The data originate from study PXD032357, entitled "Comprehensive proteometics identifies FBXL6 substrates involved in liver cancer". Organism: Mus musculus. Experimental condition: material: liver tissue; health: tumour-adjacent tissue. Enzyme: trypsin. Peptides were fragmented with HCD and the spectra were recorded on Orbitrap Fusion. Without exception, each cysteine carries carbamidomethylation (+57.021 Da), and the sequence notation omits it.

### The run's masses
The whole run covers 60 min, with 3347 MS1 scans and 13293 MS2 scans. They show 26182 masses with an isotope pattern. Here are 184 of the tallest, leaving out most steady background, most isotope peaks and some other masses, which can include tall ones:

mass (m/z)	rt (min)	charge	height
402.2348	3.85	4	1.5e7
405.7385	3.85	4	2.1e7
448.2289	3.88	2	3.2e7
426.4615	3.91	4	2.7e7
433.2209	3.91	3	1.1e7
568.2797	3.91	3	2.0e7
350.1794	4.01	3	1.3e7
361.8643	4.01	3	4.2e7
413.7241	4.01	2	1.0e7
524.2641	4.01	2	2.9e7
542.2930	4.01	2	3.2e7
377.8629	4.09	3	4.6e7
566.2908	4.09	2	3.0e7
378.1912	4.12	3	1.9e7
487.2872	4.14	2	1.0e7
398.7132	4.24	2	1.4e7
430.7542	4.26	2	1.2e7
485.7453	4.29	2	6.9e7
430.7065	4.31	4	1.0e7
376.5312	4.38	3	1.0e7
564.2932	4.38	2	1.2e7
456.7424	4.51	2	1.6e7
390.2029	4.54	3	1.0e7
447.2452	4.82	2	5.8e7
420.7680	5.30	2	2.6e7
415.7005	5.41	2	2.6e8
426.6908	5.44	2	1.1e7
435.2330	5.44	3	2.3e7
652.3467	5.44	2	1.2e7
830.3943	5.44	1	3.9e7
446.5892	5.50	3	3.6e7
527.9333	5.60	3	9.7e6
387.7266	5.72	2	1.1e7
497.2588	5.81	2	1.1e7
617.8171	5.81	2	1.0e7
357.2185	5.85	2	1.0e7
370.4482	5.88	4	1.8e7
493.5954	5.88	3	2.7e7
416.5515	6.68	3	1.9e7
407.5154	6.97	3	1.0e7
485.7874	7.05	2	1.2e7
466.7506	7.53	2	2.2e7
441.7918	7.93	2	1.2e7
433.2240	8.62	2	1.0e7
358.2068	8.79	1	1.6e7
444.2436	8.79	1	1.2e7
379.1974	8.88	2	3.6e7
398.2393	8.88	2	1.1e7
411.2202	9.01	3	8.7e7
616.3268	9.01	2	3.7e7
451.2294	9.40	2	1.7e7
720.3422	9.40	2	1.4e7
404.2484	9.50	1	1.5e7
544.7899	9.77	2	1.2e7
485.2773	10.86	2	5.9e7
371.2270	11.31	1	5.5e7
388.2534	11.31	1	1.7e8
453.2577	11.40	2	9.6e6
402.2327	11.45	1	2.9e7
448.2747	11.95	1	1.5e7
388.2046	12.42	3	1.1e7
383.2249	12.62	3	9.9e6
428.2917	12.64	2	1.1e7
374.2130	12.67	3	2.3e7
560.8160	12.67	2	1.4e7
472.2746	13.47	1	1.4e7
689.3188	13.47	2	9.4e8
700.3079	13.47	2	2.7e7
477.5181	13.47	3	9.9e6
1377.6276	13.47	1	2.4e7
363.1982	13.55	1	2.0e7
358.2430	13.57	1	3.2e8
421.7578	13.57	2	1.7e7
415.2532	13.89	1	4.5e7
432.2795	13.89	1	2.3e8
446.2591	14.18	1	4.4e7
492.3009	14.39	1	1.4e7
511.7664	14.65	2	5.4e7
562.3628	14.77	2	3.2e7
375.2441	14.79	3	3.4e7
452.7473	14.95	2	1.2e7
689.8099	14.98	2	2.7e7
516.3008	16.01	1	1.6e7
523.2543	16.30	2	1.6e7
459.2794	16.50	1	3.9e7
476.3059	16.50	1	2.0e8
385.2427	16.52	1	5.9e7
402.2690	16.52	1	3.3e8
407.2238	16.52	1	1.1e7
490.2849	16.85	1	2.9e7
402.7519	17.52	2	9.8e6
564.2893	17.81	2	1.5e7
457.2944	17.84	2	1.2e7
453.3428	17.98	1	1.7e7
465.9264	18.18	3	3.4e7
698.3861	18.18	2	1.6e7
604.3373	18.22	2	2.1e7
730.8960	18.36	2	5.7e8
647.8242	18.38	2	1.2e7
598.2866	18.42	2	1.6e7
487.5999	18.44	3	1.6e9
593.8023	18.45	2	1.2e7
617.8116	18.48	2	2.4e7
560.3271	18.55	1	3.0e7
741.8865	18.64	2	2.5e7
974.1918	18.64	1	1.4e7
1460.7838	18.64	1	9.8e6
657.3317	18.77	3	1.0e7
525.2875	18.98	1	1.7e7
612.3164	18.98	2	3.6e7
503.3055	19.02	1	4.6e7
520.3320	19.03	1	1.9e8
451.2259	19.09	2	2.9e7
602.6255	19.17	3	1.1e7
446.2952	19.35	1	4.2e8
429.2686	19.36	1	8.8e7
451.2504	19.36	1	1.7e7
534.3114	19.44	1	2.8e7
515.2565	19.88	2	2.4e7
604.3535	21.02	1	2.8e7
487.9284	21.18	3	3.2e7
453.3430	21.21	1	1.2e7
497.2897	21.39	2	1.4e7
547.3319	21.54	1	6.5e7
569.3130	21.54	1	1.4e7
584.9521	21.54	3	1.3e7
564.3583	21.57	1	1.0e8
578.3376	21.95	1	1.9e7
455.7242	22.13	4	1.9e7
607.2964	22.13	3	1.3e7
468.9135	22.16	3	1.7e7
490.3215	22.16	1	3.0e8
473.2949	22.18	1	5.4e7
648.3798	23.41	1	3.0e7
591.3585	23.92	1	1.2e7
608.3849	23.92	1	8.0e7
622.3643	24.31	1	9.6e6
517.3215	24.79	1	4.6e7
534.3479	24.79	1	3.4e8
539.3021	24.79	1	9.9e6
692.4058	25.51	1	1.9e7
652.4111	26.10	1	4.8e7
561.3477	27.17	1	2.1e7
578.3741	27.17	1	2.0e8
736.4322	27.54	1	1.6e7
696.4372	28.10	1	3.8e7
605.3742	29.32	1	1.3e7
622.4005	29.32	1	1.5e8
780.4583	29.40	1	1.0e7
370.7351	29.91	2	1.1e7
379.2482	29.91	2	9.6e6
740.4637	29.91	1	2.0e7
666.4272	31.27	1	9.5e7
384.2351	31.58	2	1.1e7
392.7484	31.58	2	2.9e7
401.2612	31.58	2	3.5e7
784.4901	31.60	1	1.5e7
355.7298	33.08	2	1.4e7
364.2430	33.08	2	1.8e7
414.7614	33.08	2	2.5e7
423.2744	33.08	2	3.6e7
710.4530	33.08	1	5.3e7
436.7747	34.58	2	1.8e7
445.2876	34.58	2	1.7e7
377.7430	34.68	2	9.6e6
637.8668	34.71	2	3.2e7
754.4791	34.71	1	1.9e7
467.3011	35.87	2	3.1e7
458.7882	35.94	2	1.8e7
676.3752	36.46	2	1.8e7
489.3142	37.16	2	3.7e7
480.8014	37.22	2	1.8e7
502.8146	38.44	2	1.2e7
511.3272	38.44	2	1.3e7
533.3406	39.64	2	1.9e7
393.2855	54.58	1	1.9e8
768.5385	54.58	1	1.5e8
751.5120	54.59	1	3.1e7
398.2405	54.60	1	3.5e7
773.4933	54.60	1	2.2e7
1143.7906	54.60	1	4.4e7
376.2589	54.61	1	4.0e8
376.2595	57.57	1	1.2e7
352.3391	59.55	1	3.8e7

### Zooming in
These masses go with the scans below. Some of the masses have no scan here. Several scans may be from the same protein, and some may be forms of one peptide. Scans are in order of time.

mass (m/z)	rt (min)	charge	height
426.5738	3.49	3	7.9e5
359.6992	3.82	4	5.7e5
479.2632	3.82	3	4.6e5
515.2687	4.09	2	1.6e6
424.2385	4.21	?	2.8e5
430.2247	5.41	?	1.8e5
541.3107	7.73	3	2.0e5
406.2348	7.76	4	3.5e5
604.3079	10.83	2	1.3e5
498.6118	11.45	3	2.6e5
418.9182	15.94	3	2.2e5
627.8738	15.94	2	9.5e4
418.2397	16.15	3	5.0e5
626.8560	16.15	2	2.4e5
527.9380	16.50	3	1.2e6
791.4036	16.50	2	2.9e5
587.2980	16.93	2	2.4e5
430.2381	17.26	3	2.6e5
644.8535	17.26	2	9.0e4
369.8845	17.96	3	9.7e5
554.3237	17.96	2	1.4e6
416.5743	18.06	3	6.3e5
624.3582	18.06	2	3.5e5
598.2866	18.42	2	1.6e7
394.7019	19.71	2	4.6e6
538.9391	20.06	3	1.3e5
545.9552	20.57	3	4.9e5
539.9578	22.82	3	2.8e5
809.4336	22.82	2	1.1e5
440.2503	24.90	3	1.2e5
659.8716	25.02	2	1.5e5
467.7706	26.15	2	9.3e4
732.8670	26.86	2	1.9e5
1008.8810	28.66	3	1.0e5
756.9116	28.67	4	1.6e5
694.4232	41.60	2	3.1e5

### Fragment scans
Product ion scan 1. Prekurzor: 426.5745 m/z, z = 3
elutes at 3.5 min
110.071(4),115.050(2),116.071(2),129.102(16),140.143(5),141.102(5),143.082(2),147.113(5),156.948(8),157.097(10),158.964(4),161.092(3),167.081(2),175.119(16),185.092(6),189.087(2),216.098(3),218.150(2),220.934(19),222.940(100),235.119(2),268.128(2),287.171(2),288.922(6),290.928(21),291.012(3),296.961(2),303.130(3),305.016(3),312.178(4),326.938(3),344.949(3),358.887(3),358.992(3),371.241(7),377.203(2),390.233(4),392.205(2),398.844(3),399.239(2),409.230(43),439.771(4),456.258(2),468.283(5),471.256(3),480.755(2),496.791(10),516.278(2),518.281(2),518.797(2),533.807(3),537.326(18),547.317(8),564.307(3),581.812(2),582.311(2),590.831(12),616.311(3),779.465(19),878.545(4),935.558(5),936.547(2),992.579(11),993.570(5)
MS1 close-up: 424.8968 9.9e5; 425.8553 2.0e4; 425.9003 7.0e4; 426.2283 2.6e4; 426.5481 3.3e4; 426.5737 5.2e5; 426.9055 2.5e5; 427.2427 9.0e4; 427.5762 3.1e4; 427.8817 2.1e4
Ranking:
- PSTGGVK(gg)KPHR, probability 98%
Source protein: Histone H3.3 (H3-3a, P84244) (or a close relative)
Marked peaks: y1 175.12; y2 312.18; y3 409.23; y4 537.33; y5 779.47; y5^2 390.23; y6^2 439.77; y7 935.56; y7^2 468.28; y8 992.58; y8^2 496.79; y9^2 547.32; y10^2 590.83; b2 185.09; y3-NH3 392.21; y10-NH3^2 582.31; b2-H2O 167.08; b3-H2O 268.13; a2 157.10; internal GG 115.05; internal ST-CO 161.09; internal ST 189.09; internal TGG 216.10; internal PH 235.12; internal STGG 303.13; internal K(gg)K 371.24; internal GVK(gg) 399.24; internal GGVK(gg) 456.26; imm H 110.07

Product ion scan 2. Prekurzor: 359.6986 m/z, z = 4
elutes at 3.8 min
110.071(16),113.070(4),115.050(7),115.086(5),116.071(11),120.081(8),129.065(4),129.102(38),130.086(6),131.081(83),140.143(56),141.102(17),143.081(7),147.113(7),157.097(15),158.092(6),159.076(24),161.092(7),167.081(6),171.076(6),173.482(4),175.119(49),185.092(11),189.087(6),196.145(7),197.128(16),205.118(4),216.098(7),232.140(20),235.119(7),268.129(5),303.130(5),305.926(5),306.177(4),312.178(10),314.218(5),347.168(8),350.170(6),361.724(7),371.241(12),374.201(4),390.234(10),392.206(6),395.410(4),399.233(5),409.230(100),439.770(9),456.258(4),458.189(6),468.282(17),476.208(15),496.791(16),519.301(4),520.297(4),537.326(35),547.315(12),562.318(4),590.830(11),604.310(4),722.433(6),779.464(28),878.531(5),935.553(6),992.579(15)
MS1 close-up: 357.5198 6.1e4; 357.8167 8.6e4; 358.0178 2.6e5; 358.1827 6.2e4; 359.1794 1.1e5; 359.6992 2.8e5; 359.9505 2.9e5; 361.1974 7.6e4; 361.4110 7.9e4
Relative to scan 1, this peptide measures about 158.06 Da heavier. Shared peaks include that scan's y5^2, y6^2, y7, y7^2, y8, y8^2, y9^2 and y10^2.
Ranking:
- SAPSTGGVK(gg)KPHR, probability 99%
Source protein: Histone H3.3 (H3-3a, P84244) (or a close relative)
Marked peaks: y1 175.12; y2 312.18; y3 409.23; y3^2 205.12; y4 537.33; y5 779.46; y5^2 390.23; y6 878.53; y6^2 439.77; y7 935.55; y7^2 468.28; y8 992.58; y8^2 496.79; y9^2 547.32; y10^2 590.83; b2 159.08; y1-NH3 158.09; y3-NH3 392.21; y4-NH3 520.30; a2 131.08; internal GG 115.05; internal GV-CO 129.10; internal GV 157.10; internal ST-CO 161.09; internal PS-H2O 167.08; internal ST-H2O 171.08; internal PS 185.09; internal ST 189.09; internal TGG 216.10; internal PH 235.12; internal STGG 303.13; internal K(gg)K 371.24; internal GVK(gg) 399.23; internal GGVK(gg) 456.26; imm H 110.07

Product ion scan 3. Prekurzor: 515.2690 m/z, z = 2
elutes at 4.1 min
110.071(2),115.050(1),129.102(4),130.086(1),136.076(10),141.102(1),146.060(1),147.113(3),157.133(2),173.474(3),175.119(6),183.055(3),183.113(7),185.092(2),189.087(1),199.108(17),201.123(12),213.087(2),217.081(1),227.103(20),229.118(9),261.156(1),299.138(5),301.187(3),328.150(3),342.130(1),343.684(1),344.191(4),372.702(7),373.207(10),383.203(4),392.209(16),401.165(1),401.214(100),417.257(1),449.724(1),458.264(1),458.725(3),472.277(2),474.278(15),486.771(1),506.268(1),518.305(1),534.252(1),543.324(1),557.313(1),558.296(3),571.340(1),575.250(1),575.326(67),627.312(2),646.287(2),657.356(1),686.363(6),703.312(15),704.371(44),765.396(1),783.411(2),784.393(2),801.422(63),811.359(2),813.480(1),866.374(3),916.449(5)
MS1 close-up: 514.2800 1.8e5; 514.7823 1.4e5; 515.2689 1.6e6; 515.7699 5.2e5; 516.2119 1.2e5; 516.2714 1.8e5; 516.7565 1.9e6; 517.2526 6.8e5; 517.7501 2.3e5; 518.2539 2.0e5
Ranking:
- LDPETGK(gg)R, probability 99%
Source protein: Regucalcin (Rgn, Q64374)
Marked peaks: y1 175.12; y2 417.26; y3 474.28; y4 575.33; y5 704.37; y6 801.42; y6^2 401.21; y7 916.45; y7^2 458.73; b2 229.12; y4-H2O 557.31; y4-NH3 558.30; y5-H2O 686.36; y5-H2O^2 343.68; y6-H2O 783.41; y6-NH3 784.39; y6-H2O^2 392.21; y7-H2O^2 449.72; a2 201.12; parent-H2O^2 506.27; internal DP-CO 185.09; internal PE-CO 199.11; internal DP 213.09; internal PE 227.10; internal PET 328.15; internal DPE 342.13; internal PETGK(gg) 627.31

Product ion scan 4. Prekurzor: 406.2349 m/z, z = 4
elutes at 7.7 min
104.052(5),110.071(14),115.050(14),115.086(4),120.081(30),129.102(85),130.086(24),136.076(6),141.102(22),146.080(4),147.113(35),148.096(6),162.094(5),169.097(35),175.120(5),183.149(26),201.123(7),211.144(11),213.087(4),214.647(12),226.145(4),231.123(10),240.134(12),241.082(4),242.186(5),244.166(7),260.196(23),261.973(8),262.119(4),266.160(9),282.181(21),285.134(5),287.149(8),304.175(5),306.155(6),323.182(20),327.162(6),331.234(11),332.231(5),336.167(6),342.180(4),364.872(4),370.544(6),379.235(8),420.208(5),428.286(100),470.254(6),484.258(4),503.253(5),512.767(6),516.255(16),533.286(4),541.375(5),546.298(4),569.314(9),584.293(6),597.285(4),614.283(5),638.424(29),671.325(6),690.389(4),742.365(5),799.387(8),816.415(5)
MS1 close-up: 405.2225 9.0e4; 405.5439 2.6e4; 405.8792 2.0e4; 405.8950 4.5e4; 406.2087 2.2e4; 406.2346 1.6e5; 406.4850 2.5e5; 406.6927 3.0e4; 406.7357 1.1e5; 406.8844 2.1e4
Ranking:
- KHFNSQK(gg)PIPAIK, probability 98%
Source protein: Dihydropyrimidine dehydrogenase [NADP(+)] (Dpyd, Q8CHR6)
Marked peaks: y1 147.11; y2 260.20; y3 331.23; y4 428.29; y4^2 214.65; y5 541.38; y6 638.42; b2 266.16; b6 742.37; y1-H2O 129.10; y1-NH3 130.09; y2-H2O 242.19; internal IPA 282.18; internal PIPA 379.24; imm H 110.07; imm F 120.08

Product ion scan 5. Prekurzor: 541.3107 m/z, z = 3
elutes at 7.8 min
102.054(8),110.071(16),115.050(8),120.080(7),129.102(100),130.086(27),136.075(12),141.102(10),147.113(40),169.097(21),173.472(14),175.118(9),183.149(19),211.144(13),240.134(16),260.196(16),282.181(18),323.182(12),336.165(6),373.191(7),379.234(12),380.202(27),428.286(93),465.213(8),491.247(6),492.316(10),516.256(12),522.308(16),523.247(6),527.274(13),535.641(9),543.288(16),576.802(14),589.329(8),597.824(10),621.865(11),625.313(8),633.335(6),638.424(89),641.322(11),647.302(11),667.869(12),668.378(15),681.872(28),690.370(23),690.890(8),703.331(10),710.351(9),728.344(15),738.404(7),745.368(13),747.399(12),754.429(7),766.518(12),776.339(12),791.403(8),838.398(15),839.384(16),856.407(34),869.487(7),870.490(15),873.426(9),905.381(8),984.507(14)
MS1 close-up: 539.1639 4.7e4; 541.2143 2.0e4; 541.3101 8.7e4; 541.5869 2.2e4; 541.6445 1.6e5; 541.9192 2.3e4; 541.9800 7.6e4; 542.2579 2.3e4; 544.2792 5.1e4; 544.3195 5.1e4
Same neutral mass as scan 4, in a different charge state and at about the same time. A modification may sit on another residue here, which would move the fragments between the two sites. Recurring here: that scan's y1, y2, y4 and y6.
Ranking:
- K(gg)HFNSQKPIPAIK, probability 99%
Source protein: Dihydropyrimidine dehydrogenase [NADP(+)] (Dpyd, Q8CHR6)
Marked peaks: y1 147.11; y2 260.20; y4 428.29; y6 638.42; y7 766.52; y11^2 621.87; b2 380.20; b3 527.27; b4 641.32; b5 728.34; b6 856.41; b7 984.51; b9^2 597.82; b11^2 681.87; b12^2 738.40; y1-H2O 129.10; y1-NH3 130.09; b6-H2O 838.40; b6-NH3 839.38; parent-NH3^3 535.64; internal PA-CO 141.10; internal PA 169.10; internal PI-CO 183.15; internal PI 211.14; internal IPA 282.18; internal PIPA 379.23; internal PIPAI 492.32; imm H 110.07; imm F 120.08

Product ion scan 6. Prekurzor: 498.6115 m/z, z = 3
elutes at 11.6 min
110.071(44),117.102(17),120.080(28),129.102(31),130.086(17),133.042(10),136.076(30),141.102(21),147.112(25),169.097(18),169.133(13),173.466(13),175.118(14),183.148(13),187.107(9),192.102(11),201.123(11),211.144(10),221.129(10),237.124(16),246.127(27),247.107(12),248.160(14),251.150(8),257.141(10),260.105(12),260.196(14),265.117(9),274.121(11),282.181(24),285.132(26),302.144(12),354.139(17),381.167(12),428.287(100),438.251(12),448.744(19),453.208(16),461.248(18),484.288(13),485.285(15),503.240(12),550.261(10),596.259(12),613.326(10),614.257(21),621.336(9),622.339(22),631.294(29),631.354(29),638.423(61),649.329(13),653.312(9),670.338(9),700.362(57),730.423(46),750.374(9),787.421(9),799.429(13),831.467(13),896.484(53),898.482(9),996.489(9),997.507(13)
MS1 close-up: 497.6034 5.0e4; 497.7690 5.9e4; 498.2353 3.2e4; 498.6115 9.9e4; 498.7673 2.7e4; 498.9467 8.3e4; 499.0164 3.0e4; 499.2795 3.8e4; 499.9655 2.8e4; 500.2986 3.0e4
Relative to scan 5, this peptide measures about 128.10 Da lighter. Recurring here: scan 5's y1, y2, y4 and y6.
Ranking:
- HFNSQK(gg)PIPAIK, probability 99%
Source protein: Dihydropyrimidine dehydrogenase [NADP(+)] (Dpyd, Q8CHR6)
Marked peaks: y1 147.11; y2 260.20; y4 428.29; y6 638.42; b2 285.13; b5 614.26; y1-H2O 129.10; y1-NH3 130.09; b3-H2O 381.17; b5-H2O 596.26; a2 257.14; internal IPA 282.18; imm H 110.07; imm F 120.08
Likely co-fragmented peptide: YTVGLGQTR (2+), giving y1 175.12; b2 265.12; y4 461.25; y6 631.35; y7 730.42; y8 831.47

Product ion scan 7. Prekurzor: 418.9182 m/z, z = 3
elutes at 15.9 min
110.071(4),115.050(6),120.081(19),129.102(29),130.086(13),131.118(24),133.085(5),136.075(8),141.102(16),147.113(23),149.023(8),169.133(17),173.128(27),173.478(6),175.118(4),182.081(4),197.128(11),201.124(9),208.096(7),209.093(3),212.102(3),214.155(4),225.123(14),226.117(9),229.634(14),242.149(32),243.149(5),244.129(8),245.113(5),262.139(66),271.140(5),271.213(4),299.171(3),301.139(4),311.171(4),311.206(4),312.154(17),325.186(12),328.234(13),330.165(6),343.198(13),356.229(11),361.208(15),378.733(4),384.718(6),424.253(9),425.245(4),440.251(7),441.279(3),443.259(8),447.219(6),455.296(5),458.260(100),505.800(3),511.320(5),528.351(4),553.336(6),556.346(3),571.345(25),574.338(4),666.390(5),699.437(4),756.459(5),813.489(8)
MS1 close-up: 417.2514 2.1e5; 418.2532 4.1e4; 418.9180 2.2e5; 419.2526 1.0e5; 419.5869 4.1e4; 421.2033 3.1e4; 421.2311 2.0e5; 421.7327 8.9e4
Ranking:
- LQTVK(gg)LPVDK, probability 99%
Source protein: Regucalcin (Rgn, Q64374)
Marked peaks: y1 147.11; y2 262.14; y3 361.21; y4 458.26; y4^2 229.63; y5 571.35; y6 813.49; b2 242.15; b3 343.20; y1-H2O 129.10; y1-NH3 130.09; y2-H2O 244.13; y2-NH3 245.11; y4-H2O 440.25; y5-H2O 553.34; b2-NH3 225.12; b3-H2O 325.19; b4-H2O 424.25; b5-H2O 666.39; a2 214.16; internal PV-CO 169.13; internal TV-CO 173.13; internal PV 197.13; internal TV 201.12; internal PVD 312.15; internal K(gg)L-CO 328.23; internal K(gg)L 356.23; internal TVK(gg) 443.26; internal VK(gg)L 455.30; internal TVK(gg)L 556.35

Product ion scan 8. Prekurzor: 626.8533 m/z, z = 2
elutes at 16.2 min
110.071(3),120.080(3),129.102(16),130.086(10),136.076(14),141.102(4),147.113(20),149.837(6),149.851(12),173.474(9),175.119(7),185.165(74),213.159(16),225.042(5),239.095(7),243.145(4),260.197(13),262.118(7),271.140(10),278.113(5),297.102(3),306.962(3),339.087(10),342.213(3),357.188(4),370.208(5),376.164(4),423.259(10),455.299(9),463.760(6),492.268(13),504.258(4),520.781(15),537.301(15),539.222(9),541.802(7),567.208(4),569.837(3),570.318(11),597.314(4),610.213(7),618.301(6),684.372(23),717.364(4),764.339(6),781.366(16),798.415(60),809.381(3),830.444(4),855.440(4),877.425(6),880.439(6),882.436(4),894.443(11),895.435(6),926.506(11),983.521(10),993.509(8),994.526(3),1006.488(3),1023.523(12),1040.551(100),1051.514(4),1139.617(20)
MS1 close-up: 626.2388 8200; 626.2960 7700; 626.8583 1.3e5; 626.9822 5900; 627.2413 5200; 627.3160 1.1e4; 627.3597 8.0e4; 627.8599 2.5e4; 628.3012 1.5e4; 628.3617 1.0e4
Ranking:
- IVK(gg)NFNYLK, probability 99%
Source protein: Cytochrome P450 2C29 (Cyp2c29, Q64458)
Marked peaks: y1 147.11; y2 260.20; y3 423.26; y4 537.30; y5 684.37; y6 798.42; y7 1040.55; y7^2 520.78; y8 1139.62; y8^2 570.32; b2 213.16; b3 455.30; b6 830.44; b7 993.51; y1-H2O 129.10; y1-NH3 130.09; y7-NH3 1023.52; a2 185.17; internal NF 262.12; internal NY 278.11; internal VK(gg) 342.21; internal K(gg)N 357.19; internal NFN 376.16; internal K(gg)NF 504.26; internal NFNY 539.22; internal K(gg)NFN 618.30; imm F 120.08; imm Y 136.08

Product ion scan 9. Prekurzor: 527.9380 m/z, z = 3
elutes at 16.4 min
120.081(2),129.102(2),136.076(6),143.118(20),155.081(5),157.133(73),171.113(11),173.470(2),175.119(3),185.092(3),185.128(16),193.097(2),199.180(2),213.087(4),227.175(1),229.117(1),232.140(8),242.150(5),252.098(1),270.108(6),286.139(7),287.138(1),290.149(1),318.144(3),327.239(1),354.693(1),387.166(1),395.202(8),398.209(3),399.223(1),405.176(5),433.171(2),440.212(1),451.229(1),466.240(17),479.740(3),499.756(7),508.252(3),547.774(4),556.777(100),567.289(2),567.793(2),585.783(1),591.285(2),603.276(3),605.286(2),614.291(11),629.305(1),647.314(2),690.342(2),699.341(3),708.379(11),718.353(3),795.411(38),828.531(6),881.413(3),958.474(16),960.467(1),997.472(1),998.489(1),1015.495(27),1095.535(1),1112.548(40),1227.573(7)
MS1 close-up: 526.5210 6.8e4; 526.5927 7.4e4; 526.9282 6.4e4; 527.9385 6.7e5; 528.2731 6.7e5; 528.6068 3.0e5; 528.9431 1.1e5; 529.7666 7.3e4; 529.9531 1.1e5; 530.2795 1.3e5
Ranking:
- AIGIDPGYSK(gg)AYGR, probability 99%
Source protein: Small glutamine-rich tetratricopeptide repeat-containing protein alpha (Sgta, Q8BJU0)
Marked peaks: y1 175.12; y2 232.14; y3 395.20; y4 466.24; y5 708.38; y5^2 354.69; y6 795.41; y6^2 398.21; y7 958.47; y7^2 479.74; y8 1015.50; y8^2 508.25; y9 1112.55; y9^2 556.78; y10 1227.57; y10^2 614.29; y12^2 699.34; b2 185.13; b3 242.15; y9-H2O^2 547.77; y10-H2O^2 605.29; y12-H2O^2 690.34; a2 157.13; internal IG-CO 143.12; internal PG 155.08; internal IG 171.11; internal DP-CO 185.09; internal DP 213.09; internal ID 229.12; internal DPG 270.11; internal GID 286.14; internal PGY 318.14; internal IGID 399.22; internal PGYS 405.18; internal DPGY 433.17; internal PGYSK(gg) 647.31; internal PGYSK(gg)A 718.35; imm Y 136.08

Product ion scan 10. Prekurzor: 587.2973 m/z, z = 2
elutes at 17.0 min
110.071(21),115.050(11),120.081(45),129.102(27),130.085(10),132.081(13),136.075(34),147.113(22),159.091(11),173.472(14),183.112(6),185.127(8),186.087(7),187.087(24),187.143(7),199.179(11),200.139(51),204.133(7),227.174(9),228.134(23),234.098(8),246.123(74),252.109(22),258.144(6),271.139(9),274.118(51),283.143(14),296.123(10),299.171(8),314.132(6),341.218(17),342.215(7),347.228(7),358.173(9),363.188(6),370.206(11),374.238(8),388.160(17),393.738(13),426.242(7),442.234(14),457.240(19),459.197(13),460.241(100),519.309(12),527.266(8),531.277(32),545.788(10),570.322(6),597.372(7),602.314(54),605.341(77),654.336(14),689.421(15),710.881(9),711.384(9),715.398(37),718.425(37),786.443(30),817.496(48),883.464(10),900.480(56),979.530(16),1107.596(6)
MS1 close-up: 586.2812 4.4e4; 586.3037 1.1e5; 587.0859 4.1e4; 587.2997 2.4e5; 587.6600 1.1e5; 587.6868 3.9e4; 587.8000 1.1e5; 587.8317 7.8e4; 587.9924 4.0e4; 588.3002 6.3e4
Ranking:
- SWNALAAPSEK, probability 99%
Source protein: Cytoplasmic aconitate hydratase (Aco1, P28271)
Marked peaks: y1 147.11; y3 363.19; y4 460.24; y5 531.28; y6 602.31; y7 715.40; y8 786.44; y9 900.48; b2 274.12; b3 388.16; b4 459.20; y1-H2O 129.10; y1-NH3 130.09; y2-H2O 258.14; y4-H2O 442.23; a2 246.12; internal AL 185.13; internal NA 186.09; internal PSE-H2O 296.12; internal NAL 299.17; internal PSE 314.13; internal NALA 370.21; imm W 159.09

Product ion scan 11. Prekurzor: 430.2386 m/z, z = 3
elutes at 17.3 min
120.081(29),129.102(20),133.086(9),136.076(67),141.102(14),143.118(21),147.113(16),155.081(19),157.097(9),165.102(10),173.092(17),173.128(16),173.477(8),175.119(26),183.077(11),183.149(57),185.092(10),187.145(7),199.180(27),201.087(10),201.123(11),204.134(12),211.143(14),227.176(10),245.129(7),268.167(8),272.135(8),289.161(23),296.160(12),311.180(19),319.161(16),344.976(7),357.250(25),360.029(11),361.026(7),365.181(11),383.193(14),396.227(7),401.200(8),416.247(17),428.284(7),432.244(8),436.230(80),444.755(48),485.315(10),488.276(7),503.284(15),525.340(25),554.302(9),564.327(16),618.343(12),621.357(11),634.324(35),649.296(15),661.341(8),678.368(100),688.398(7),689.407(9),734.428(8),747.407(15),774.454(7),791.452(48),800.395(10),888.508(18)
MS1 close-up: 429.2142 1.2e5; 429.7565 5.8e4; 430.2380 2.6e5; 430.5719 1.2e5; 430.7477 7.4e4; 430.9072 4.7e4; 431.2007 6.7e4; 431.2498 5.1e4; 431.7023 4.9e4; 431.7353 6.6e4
Ranking:
- EALSPIK(gg)FNR, probability 99%
Source protein: Dihydropyrimidine dehydrogenase [NADP(+)] (Dpyd, Q8CHR6)
Marked peaks: y1 175.12; y2 289.16; y3 436.23; y4 678.37; y5 791.45; y5^2 396.23; y6 888.51; y6^2 444.76; y7^2 488.28; b2 201.09; b4 401.20; y2-NH3 272.14; y4-NH3 661.34; b2-H2O 183.08; b3-H2O 296.16; b4-H2O 383.19; a2 173.09; internal SP-CO 157.10; internal LS-CO 173.13; internal PI-CO 183.15; internal SP 185.09; internal LS 201.12; internal PI 211.14; imm F 120.08

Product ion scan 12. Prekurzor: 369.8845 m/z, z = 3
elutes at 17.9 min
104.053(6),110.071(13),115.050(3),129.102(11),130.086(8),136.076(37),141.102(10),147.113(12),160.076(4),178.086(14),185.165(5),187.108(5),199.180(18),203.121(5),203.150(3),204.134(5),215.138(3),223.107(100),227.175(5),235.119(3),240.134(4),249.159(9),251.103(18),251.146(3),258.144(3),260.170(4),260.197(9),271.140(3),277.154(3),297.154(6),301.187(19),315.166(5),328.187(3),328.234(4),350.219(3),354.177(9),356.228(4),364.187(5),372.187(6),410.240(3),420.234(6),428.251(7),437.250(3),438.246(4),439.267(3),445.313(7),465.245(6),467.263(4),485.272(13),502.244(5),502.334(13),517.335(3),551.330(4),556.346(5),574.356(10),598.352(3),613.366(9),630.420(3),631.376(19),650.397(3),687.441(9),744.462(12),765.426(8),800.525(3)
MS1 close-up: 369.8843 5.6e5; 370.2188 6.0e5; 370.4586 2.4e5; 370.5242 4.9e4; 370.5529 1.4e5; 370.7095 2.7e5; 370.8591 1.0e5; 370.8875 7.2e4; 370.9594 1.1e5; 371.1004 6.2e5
Ranking:
- SYLLEK(gg)IK, probability 99%
Source protein: Cytochrome P450 2C29 (Cyp2c29, Q64458) (or a close relative)
Marked peaks: y1 147.11; y2 260.20; y3 502.33; y4 631.38; y5 744.46; b2 251.10; b3 364.19; y1-H2O 129.10; y1-NH3 130.09; y4-H2O 613.37; a2 223.11; internal LL-CO 199.18; internal LL 227.18; internal YL-CO 249.16; internal YL 277.15; internal K(gg)I-CO 328.23; internal EK(gg)-H2O 354.18; internal K(gg)I 356.23; internal EK(gg) 372.19; internal LEK(gg)-H2O 467.26; internal LEK(gg) 485.27; internal LLEK(gg) 598.35; imm Y 136.08

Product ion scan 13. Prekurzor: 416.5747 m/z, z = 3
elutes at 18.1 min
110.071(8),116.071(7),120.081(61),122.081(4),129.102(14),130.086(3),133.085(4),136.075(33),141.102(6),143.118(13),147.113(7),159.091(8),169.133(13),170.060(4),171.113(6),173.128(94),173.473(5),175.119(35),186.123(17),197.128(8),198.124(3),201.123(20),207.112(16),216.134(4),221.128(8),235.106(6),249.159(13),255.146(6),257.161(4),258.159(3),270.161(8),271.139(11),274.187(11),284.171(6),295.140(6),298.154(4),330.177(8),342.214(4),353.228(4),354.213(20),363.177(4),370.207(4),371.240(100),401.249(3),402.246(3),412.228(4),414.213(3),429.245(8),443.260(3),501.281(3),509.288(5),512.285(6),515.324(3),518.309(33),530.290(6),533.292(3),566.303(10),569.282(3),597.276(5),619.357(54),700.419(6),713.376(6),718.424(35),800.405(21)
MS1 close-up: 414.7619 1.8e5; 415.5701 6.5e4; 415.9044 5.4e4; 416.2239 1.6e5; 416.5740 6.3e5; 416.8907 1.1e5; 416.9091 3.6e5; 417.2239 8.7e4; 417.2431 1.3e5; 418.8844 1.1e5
Ranking:
- SLSK(gg)VTFPVR, probability 99%
Source protein: Purine nucleoside phosphorylase (Pnp, P23492)
Marked peaks: y1 175.12; y2 274.19; y3 371.24; y3^2 186.12; y4 518.31; y5 619.36; y6 718.42; b2 201.12; b4 530.29; y2-NH3 257.16; y3-H2O 353.23; y3-NH3 354.21; y4-NH3 501.28; y6-H2O 700.42; b4-H2O 512.29; b6-NH3 713.38; a2 173.13; internal PV-CO 169.13; internal PV 197.13; internal SK(gg) 330.18; internal K(gg)V 342.21; internal SK(gg)V 429.25; internal LSK(gg) 443.26; imm F 120.08

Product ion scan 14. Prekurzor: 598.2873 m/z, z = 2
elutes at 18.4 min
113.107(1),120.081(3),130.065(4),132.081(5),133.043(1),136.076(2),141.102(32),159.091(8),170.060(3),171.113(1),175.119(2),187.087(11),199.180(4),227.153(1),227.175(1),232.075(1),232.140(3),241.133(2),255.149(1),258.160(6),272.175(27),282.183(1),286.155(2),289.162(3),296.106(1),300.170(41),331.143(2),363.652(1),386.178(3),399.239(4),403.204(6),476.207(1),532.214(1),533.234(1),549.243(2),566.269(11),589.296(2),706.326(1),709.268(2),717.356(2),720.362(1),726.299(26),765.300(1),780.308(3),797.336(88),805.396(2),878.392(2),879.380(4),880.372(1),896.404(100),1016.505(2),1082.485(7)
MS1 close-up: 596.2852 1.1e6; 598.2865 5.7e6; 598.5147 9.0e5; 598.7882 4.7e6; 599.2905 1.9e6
Ranking:
- LWVACYNGGR, probability 99%
Source protein: Regucalcin (Rgn, Q64374)
Marked peaks: y1 175.12; y2 232.14; y3 289.16; y4 403.20; y5 566.27; y6 726.30; y6^2 363.65; y7 797.34; y8 896.40; y9 1082.49; b2 300.17; b3 399.24; y4-NH3 386.18; y5-NH3 549.24; y6-NH3 709.27; y7-NH3 780.31; y8-NH3 879.38; y9-NH3^2 533.23; a2 272.18; internal VA 171.11; internal AC 232.08; internal WV-CO 258.16; internal WV 286.16; internal VAC 331.14; imm C(cam) 133.04; imm Y 136.08; imm W 159.09

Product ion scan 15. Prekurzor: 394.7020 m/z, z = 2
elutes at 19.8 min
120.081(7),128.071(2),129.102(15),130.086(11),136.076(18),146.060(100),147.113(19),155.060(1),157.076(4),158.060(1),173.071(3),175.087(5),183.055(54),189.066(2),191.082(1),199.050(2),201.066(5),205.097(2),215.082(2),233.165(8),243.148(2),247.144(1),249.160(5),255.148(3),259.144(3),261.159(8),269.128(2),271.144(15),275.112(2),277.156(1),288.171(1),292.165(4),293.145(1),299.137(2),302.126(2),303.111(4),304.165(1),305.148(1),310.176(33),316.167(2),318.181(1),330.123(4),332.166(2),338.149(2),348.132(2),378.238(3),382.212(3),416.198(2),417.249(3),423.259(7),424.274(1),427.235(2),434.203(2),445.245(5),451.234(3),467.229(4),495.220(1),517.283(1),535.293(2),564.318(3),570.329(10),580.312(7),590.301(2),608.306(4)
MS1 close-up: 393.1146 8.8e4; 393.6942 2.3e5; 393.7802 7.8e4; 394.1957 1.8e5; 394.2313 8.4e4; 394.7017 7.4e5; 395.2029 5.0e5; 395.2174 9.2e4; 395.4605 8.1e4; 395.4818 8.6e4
Ranking: unassigned

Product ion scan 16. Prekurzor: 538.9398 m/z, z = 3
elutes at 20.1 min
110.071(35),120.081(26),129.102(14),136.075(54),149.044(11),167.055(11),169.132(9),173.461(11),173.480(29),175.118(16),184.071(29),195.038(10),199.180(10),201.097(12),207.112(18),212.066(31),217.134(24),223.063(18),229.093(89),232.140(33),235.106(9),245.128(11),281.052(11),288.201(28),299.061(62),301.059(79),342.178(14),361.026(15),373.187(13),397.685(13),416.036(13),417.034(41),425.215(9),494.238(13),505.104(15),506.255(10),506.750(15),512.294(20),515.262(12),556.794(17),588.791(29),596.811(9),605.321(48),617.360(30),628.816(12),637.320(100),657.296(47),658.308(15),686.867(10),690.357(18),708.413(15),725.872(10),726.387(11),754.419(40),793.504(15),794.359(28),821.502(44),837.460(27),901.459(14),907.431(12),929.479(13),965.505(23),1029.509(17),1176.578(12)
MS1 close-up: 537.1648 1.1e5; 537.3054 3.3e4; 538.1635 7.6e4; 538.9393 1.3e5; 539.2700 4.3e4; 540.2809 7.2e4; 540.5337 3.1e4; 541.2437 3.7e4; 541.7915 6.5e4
Ranking:
- NNIPFQM(ox)HTVELR, probability 99%
Source protein: Glutathione S-transferase theta-1 (Gstt1, Q64471)
Marked peaks: y1 175.12; y2 288.20; y5 617.36; y6 754.42; y7 901.46; y8 1029.51; y8^2 515.26; y9 1176.58; y9^2 588.79; y10^2 637.32; y10^3 425.22; b2 229.09; b3 342.18; y7-CH4SO 837.46; y8-H2O^2 506.26; y8-NH3^2 506.75; y9-CH4SO^2 556.79; y10-CH4SO^2 605.32; y10-NH3^2 628.82; b2-NH3 212.07; a2 201.10; internal PFQ 373.19; imm H 110.07; imm F 120.08

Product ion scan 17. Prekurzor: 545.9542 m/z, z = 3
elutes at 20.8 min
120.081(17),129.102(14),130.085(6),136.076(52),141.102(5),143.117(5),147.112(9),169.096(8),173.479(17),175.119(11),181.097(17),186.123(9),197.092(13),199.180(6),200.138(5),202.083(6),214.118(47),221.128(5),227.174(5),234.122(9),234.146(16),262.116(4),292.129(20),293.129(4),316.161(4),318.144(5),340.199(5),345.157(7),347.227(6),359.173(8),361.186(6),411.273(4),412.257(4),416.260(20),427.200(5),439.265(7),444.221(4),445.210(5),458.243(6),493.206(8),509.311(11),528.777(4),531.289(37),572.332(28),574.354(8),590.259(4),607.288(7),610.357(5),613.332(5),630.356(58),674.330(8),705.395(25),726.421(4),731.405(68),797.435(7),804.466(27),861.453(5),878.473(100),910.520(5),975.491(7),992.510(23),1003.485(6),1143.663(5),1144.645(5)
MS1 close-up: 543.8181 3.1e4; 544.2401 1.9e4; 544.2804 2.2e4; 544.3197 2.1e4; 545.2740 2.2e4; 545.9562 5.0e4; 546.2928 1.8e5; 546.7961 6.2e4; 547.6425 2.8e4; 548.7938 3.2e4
Ranking:
- YQSNPK(gg)VMNLISK, probability 99%
Source protein: Hsc70-interacting protein (St13, Q99L47)
Marked peaks: y1 147.11; y2 234.15; y3 347.23; y5 574.35; y6 705.40; y7 804.47; y9 1143.66; y9^2 572.33; b2 292.13; b4 493.21; b5 590.26; y1-H2O 129.10; y1-NH3 130.09; internal VMN 345.16; internal MNL 359.17; internal PK(gg)V 439.27; internal VMNL 458.24; internal PK(gg)VMNL 797.44; imm Y 136.08

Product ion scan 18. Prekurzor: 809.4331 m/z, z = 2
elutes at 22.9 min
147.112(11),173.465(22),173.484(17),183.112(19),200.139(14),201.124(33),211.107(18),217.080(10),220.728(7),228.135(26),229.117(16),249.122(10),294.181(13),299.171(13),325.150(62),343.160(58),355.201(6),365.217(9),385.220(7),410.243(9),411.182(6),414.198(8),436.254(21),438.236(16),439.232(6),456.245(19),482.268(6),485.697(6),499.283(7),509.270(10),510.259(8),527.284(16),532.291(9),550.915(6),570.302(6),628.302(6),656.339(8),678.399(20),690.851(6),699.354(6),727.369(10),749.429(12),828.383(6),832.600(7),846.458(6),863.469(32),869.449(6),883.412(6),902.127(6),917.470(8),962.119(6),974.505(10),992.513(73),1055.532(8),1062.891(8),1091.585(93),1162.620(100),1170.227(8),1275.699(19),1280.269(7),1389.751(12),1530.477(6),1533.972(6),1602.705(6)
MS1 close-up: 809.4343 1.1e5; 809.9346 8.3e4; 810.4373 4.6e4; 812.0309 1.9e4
Ranking:
- EVNLAVENAK(gg)AAFK, probability 99%
Source protein: 4-trimethylaminobutyraldehyde dehydrogenase (Aldh9a1, Q9JLJ2)
Marked peaks: y1 147.11; y2 294.18; y3 365.22; y4 436.25; y5 678.40; y6 749.43; y7 863.47; y8 992.51; y9 1091.59; y10 1162.62; y11 1275.70; y12 1389.75; b2 229.12; b3 343.16; b4 456.25; b5 527.28; b8 869.45; y7-NH3 846.46; y8-H2O 974.51; b2-H2O 211.11; b3-H2O 325.15; b4-H2O 438.24; b5-H2O 509.27; b5-NH3 510.26; b13-H2O^2 727.37; a2 201.12; a5 499.28; internal NL-CO 200.14; internal NL 228.14; internal NLA 299.17; internal AK(gg)A 385.22; internal AVEN 414.20

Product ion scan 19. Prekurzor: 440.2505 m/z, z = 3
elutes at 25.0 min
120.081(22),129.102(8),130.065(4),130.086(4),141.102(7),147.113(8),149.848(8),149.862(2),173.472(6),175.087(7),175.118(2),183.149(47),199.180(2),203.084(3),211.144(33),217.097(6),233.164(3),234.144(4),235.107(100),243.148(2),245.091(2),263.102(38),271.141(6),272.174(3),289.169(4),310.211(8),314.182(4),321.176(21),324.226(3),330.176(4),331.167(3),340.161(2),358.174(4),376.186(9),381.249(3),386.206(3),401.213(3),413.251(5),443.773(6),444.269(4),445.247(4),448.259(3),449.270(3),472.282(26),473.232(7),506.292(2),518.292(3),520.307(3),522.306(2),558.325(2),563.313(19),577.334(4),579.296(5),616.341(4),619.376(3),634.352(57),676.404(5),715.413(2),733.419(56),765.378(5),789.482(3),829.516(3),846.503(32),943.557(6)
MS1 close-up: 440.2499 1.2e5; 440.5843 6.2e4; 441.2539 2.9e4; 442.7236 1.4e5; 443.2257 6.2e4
Ranking:
- DFLPLVAK(gg)SSK, probability 99%
Source protein: Dihydropyrimidine dehydrogenase [NADP(+)] (Dpyd, Q8CHR6)
Marked peaks: y1 147.11; y2 234.14; y3 321.18; y4 563.31; y5 634.35; y6 733.42; y7 846.50; y8 943.56; y8^2 472.28; b2 263.10; b3 376.19; y1-H2O 129.10; y1-NH3 130.09; y5-H2O 616.34; y6-H2O 715.41; y9-NH3^2 520.31; b2-H2O 245.09; b3-H2O 358.17; a2 235.11; internal LP-CO 183.15; internal LP 211.14; internal PLV 310.21; internal AK(gg) 314.18; internal LPL 324.23; internal K(gg)S 330.18; internal PLVA 381.25; internal AK(gg)S 401.21; internal VAK(gg) 413.25; imm F 120.08

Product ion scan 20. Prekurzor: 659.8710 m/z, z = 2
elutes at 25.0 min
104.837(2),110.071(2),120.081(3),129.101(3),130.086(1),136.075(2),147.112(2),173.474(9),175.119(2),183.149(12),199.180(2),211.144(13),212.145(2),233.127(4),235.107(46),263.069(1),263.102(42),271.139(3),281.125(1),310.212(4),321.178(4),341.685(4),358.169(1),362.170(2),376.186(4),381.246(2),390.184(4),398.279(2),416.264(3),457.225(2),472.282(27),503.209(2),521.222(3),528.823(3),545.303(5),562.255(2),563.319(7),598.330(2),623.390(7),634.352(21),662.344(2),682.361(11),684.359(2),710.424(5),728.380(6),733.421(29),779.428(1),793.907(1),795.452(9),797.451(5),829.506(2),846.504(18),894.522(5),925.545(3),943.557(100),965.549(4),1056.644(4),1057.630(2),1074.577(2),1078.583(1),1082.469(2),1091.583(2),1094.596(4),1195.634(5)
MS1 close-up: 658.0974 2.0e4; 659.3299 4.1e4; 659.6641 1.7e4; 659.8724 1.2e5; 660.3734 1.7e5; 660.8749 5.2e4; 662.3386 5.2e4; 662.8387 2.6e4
Same neutral mass as scan 19, in a different charge state and at about the same time. Recurring here: that scan's y1, y3, y4, y5, y6, y7, y8 and y8^2.
Ranking:
- DFLPLVAK(gg)SSK, probability 99%
Source protein: Dihydropyrimidine dehydrogenase [NADP(+)] (Dpyd, Q8CHR6)
Marked peaks: y1 147.11; y3 321.18; y4 563.32; y5 634.35; y6 733.42; y7 846.50; y8 943.56; y8^2 472.28; y9 1056.64; y9^2 528.82; b2 263.10; b3 376.19; y1-H2O 129.10; y1-NH3 130.09; y4-H2O 545.30; y8-H2O 925.55; a2 235.11; internal LP-CO 183.15; internal LP 211.14; internal PLV 310.21; internal PLVAK(gg) 623.39; internal PLVAK(gg)S 710.42; imm F 120.08

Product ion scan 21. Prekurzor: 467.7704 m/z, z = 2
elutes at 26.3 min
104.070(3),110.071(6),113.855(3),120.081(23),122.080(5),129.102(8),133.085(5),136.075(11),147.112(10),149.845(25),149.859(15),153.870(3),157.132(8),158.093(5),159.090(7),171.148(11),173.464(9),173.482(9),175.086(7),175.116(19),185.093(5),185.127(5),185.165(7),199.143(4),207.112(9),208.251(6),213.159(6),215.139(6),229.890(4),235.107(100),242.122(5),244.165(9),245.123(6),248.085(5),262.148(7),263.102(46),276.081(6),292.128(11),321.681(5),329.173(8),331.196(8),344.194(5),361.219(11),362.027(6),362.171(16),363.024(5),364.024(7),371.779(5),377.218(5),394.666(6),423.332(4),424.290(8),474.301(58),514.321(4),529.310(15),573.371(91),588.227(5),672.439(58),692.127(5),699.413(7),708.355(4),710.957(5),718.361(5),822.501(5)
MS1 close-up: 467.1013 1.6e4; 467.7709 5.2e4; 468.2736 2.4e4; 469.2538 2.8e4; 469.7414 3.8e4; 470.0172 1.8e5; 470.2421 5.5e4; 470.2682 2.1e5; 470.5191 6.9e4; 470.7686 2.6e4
Ranking:
- DFVVLVSR, probability 99%
Source protein: Acetyl-coenzyme A thioesterase (Acot12, Q9DBK0)
Marked peaks: y1 175.12; y2 262.15; y3 361.22; y4 474.30; y5 573.37; y6 672.44; b2 263.10; b3 362.17; y1-NH3 158.09; y2-NH3 245.12; y3-NH3 344.19; a2 235.11; internal VV-CO 171.15; internal VL-CO 185.17; internal VV 199.14; internal VL 213.16; imm F 120.08

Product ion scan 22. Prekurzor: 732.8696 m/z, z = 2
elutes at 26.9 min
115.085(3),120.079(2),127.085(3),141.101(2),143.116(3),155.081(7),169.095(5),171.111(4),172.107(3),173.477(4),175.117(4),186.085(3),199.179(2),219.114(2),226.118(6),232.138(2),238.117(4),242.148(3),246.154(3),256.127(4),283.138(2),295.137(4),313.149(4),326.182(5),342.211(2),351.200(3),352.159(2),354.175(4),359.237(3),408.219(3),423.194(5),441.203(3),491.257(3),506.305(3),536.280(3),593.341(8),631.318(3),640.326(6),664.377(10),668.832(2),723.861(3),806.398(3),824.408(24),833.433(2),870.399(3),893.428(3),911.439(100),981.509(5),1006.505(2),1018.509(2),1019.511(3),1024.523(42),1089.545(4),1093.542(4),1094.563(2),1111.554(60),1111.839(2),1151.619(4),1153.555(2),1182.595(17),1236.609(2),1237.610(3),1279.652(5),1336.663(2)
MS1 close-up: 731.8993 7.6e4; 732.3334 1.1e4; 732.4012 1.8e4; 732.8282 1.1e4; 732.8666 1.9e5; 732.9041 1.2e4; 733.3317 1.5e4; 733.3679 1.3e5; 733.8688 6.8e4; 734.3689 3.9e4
Ranking:
- GAGPASISCASFLAR, probability 99%
Source protein: Dihydropyrimidine dehydrogenase [NADP(+)] (Dpyd, Q8CHR6)
Marked peaks: y1 175.12; y2 246.15; y3 359.24; y4 506.31; y5 593.34; y6 664.38; y7 824.41; y8 911.44; y9 1024.52; y10 1111.55; y11 1182.60; y12 1279.65; y12^2 640.33; y13 1336.66; y13^2 668.83; b3 186.09; b4 283.14; b5 354.18; b6 441.20; y3-NH3 342.21; y7-H2O 806.40; y8-H2O 893.43; y9-H2O 1006.51; y10-H2O 1093.54; y12-H2O^2 631.32; b6-H2O 423.19; b7-H2O 536.28; a5 326.18; parent-H2O^2 723.86; internal GP-CO 127.09; internal PA-CO 141.10; internal GP 155.08; internal PA 169.10; internal AGP 226.12; internal PAS-H2O 238.12; internal PAS 256.13; internal GPAS 313.15; imm F 120.08

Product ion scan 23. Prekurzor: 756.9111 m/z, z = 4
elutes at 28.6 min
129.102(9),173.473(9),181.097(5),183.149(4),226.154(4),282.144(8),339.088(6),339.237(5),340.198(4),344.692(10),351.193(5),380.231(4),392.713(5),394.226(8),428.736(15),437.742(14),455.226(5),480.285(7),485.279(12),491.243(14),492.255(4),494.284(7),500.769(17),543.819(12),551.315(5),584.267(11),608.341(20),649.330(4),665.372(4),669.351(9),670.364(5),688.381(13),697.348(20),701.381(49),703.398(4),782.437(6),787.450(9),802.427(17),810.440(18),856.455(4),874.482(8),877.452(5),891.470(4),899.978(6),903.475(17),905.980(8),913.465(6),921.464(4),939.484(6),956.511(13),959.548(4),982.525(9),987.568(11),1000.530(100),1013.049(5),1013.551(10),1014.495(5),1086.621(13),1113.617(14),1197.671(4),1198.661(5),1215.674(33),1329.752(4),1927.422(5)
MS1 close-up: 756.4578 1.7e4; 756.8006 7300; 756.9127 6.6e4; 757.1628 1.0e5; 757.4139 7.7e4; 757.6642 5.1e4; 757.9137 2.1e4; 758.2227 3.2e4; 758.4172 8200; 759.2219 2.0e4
Ranking:
- KPLPDHVSIVEPK(gg)DEILPTTPISEQK, probability 99%
Source protein: Small ribosomal subunit protein uS3 (Rps3, P62908)
Marked peaks: y4 491.24; y6 701.38; y6^2 351.19; y7 802.43; y8 903.48; y9 1000.53; y9^2 500.77; y10 1113.62; b2 226.15; b3 339.24; b5 551.32; b6 688.38; b6^2 344.69; b7 787.45; b7^2 394.23; b8 874.48; b8^2 437.74; b9 987.57; b9^2 494.28; b10 1086.62; b10^2 543.82; b11 1215.67; b11^2 608.34; b15^2 899.98; b16^2 956.51; b17^2 1013.05; y1-H2O 129.10; y7-H2O^2 392.71; y9-H2O 982.53; y9-NH3^2 492.26; b6-H2O 670.36; b8-H2O 856.46; b8-H2O^2 428.74; b9-H2O^2 485.28; b11-H2O 1197.67; b11-NH3 1198.66; b15-NH3^2 891.47; internal PK(gg) 340.20; internal PK(gg)D 455.23; internal EPK(gg)D 584.27; internal PDHVSI 649.33; internal PK(gg)DEI 697.35; internal PK(gg)DEIL 810.44; b17^2 iso1 1013.55

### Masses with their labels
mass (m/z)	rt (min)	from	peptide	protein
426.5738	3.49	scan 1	PSTGGVK(gg)KPHR	H3-3a (or a close relative)
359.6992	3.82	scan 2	SAPSTGGVK(gg)KPHR	H3-3a (or a close relative)
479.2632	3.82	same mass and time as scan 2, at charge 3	SAPSTGGVK(gg)KPHR	H3-3a (or a close relative)
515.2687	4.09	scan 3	LDPETGK(gg)R	Rgn
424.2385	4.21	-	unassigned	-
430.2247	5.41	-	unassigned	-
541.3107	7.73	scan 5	K(gg)HFNSQKPIPAIK	Dpyd
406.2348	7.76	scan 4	KHFNSQK(gg)PIPAIK	Dpyd
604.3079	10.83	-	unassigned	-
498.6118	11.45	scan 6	HFNSQK(gg)PIPAIK	Dpyd
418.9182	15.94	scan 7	LQTVK(gg)LPVDK	Rgn
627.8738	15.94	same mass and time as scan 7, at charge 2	LQTVK(gg)LPVDK	Rgn
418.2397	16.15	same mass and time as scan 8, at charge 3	IVK(gg)NFNYLK	Cyp2c29
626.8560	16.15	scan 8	IVK(gg)NFNYLK	Cyp2c29
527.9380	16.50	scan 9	AIGIDPGYSK(gg)AYGR	Sgta
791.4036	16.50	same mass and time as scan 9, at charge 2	AIGIDPGYSK(gg)AYGR	Sgta
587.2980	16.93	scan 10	SWNALAAPSEK	Aco1
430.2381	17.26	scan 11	EALSPIK(gg)FNR	Dpyd
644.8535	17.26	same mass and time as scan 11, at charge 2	EALSPIK(gg)FNR	Dpyd
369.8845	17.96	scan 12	SYLLEK(gg)IK	Cyp2c29 (or a close relative)
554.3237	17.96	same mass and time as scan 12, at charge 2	SYLLEK(gg)IK	Cyp2c29 (or a close relative)
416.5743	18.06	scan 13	SLSK(gg)VTFPVR	Pnp
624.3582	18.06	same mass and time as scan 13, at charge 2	SLSK(gg)VTFPVR	Pnp
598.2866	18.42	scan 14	LWVACYNGGR	Rgn
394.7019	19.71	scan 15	unassigned	-
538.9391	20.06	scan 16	NNIPFQM(ox)HTVELR	Gstt1
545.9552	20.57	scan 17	YQSNPK(gg)VMNLISK	St13
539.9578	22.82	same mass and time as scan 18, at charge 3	EVNLAVENAK(gg)AAFK	Aldh9a1
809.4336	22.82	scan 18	EVNLAVENAK(gg)AAFK	Aldh9a1
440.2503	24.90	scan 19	DFLPLVAK(gg)SSK	Dpyd
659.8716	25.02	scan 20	DFLPLVAK(gg)SSK	Dpyd
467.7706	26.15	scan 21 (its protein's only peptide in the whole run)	DFVVLVSR	Acot12 (rests on one peptide)
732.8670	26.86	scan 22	GAGPASISCASFLAR	Dpyd
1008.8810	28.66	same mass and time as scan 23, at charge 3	KPLPDHVSIVEPK(gg)DEILPTTPISEQK	Rps3
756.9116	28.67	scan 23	KPLPDHVSIVEPK(gg)DEILPTTPISEQK	Rps3
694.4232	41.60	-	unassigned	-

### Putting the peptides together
- Scans 1 and 2: 2 peptides of Histone H3.3 (H3-3a, P84244). These scans cover residues 29-41 of its 136 residues. Each could also come from a close relative.
- Scans 3, 7 and 14: 3 peptides of Regucalcin (Rgn, Q64374). These scans cover residues 214-223 and 227-244 of its 299 residues.
- Scans 4, 5, 6, 11, 19, 20 and 22: 5 peptides of Dihydropyrimidine dehydrogenase [NADP(+)] (Dpyd, Q8CHR6). These scans cover residues 194-208, 308-318, 449-458 and 910-922 of its 1025 residues.
- Scans 8 and 12: 2 peptides of Cytochrome P450 2C29 (Cyp2c29, Q64458). These scans cover residues 233-249 of its 490 residues. 1 of the peptides could also come from a close relative.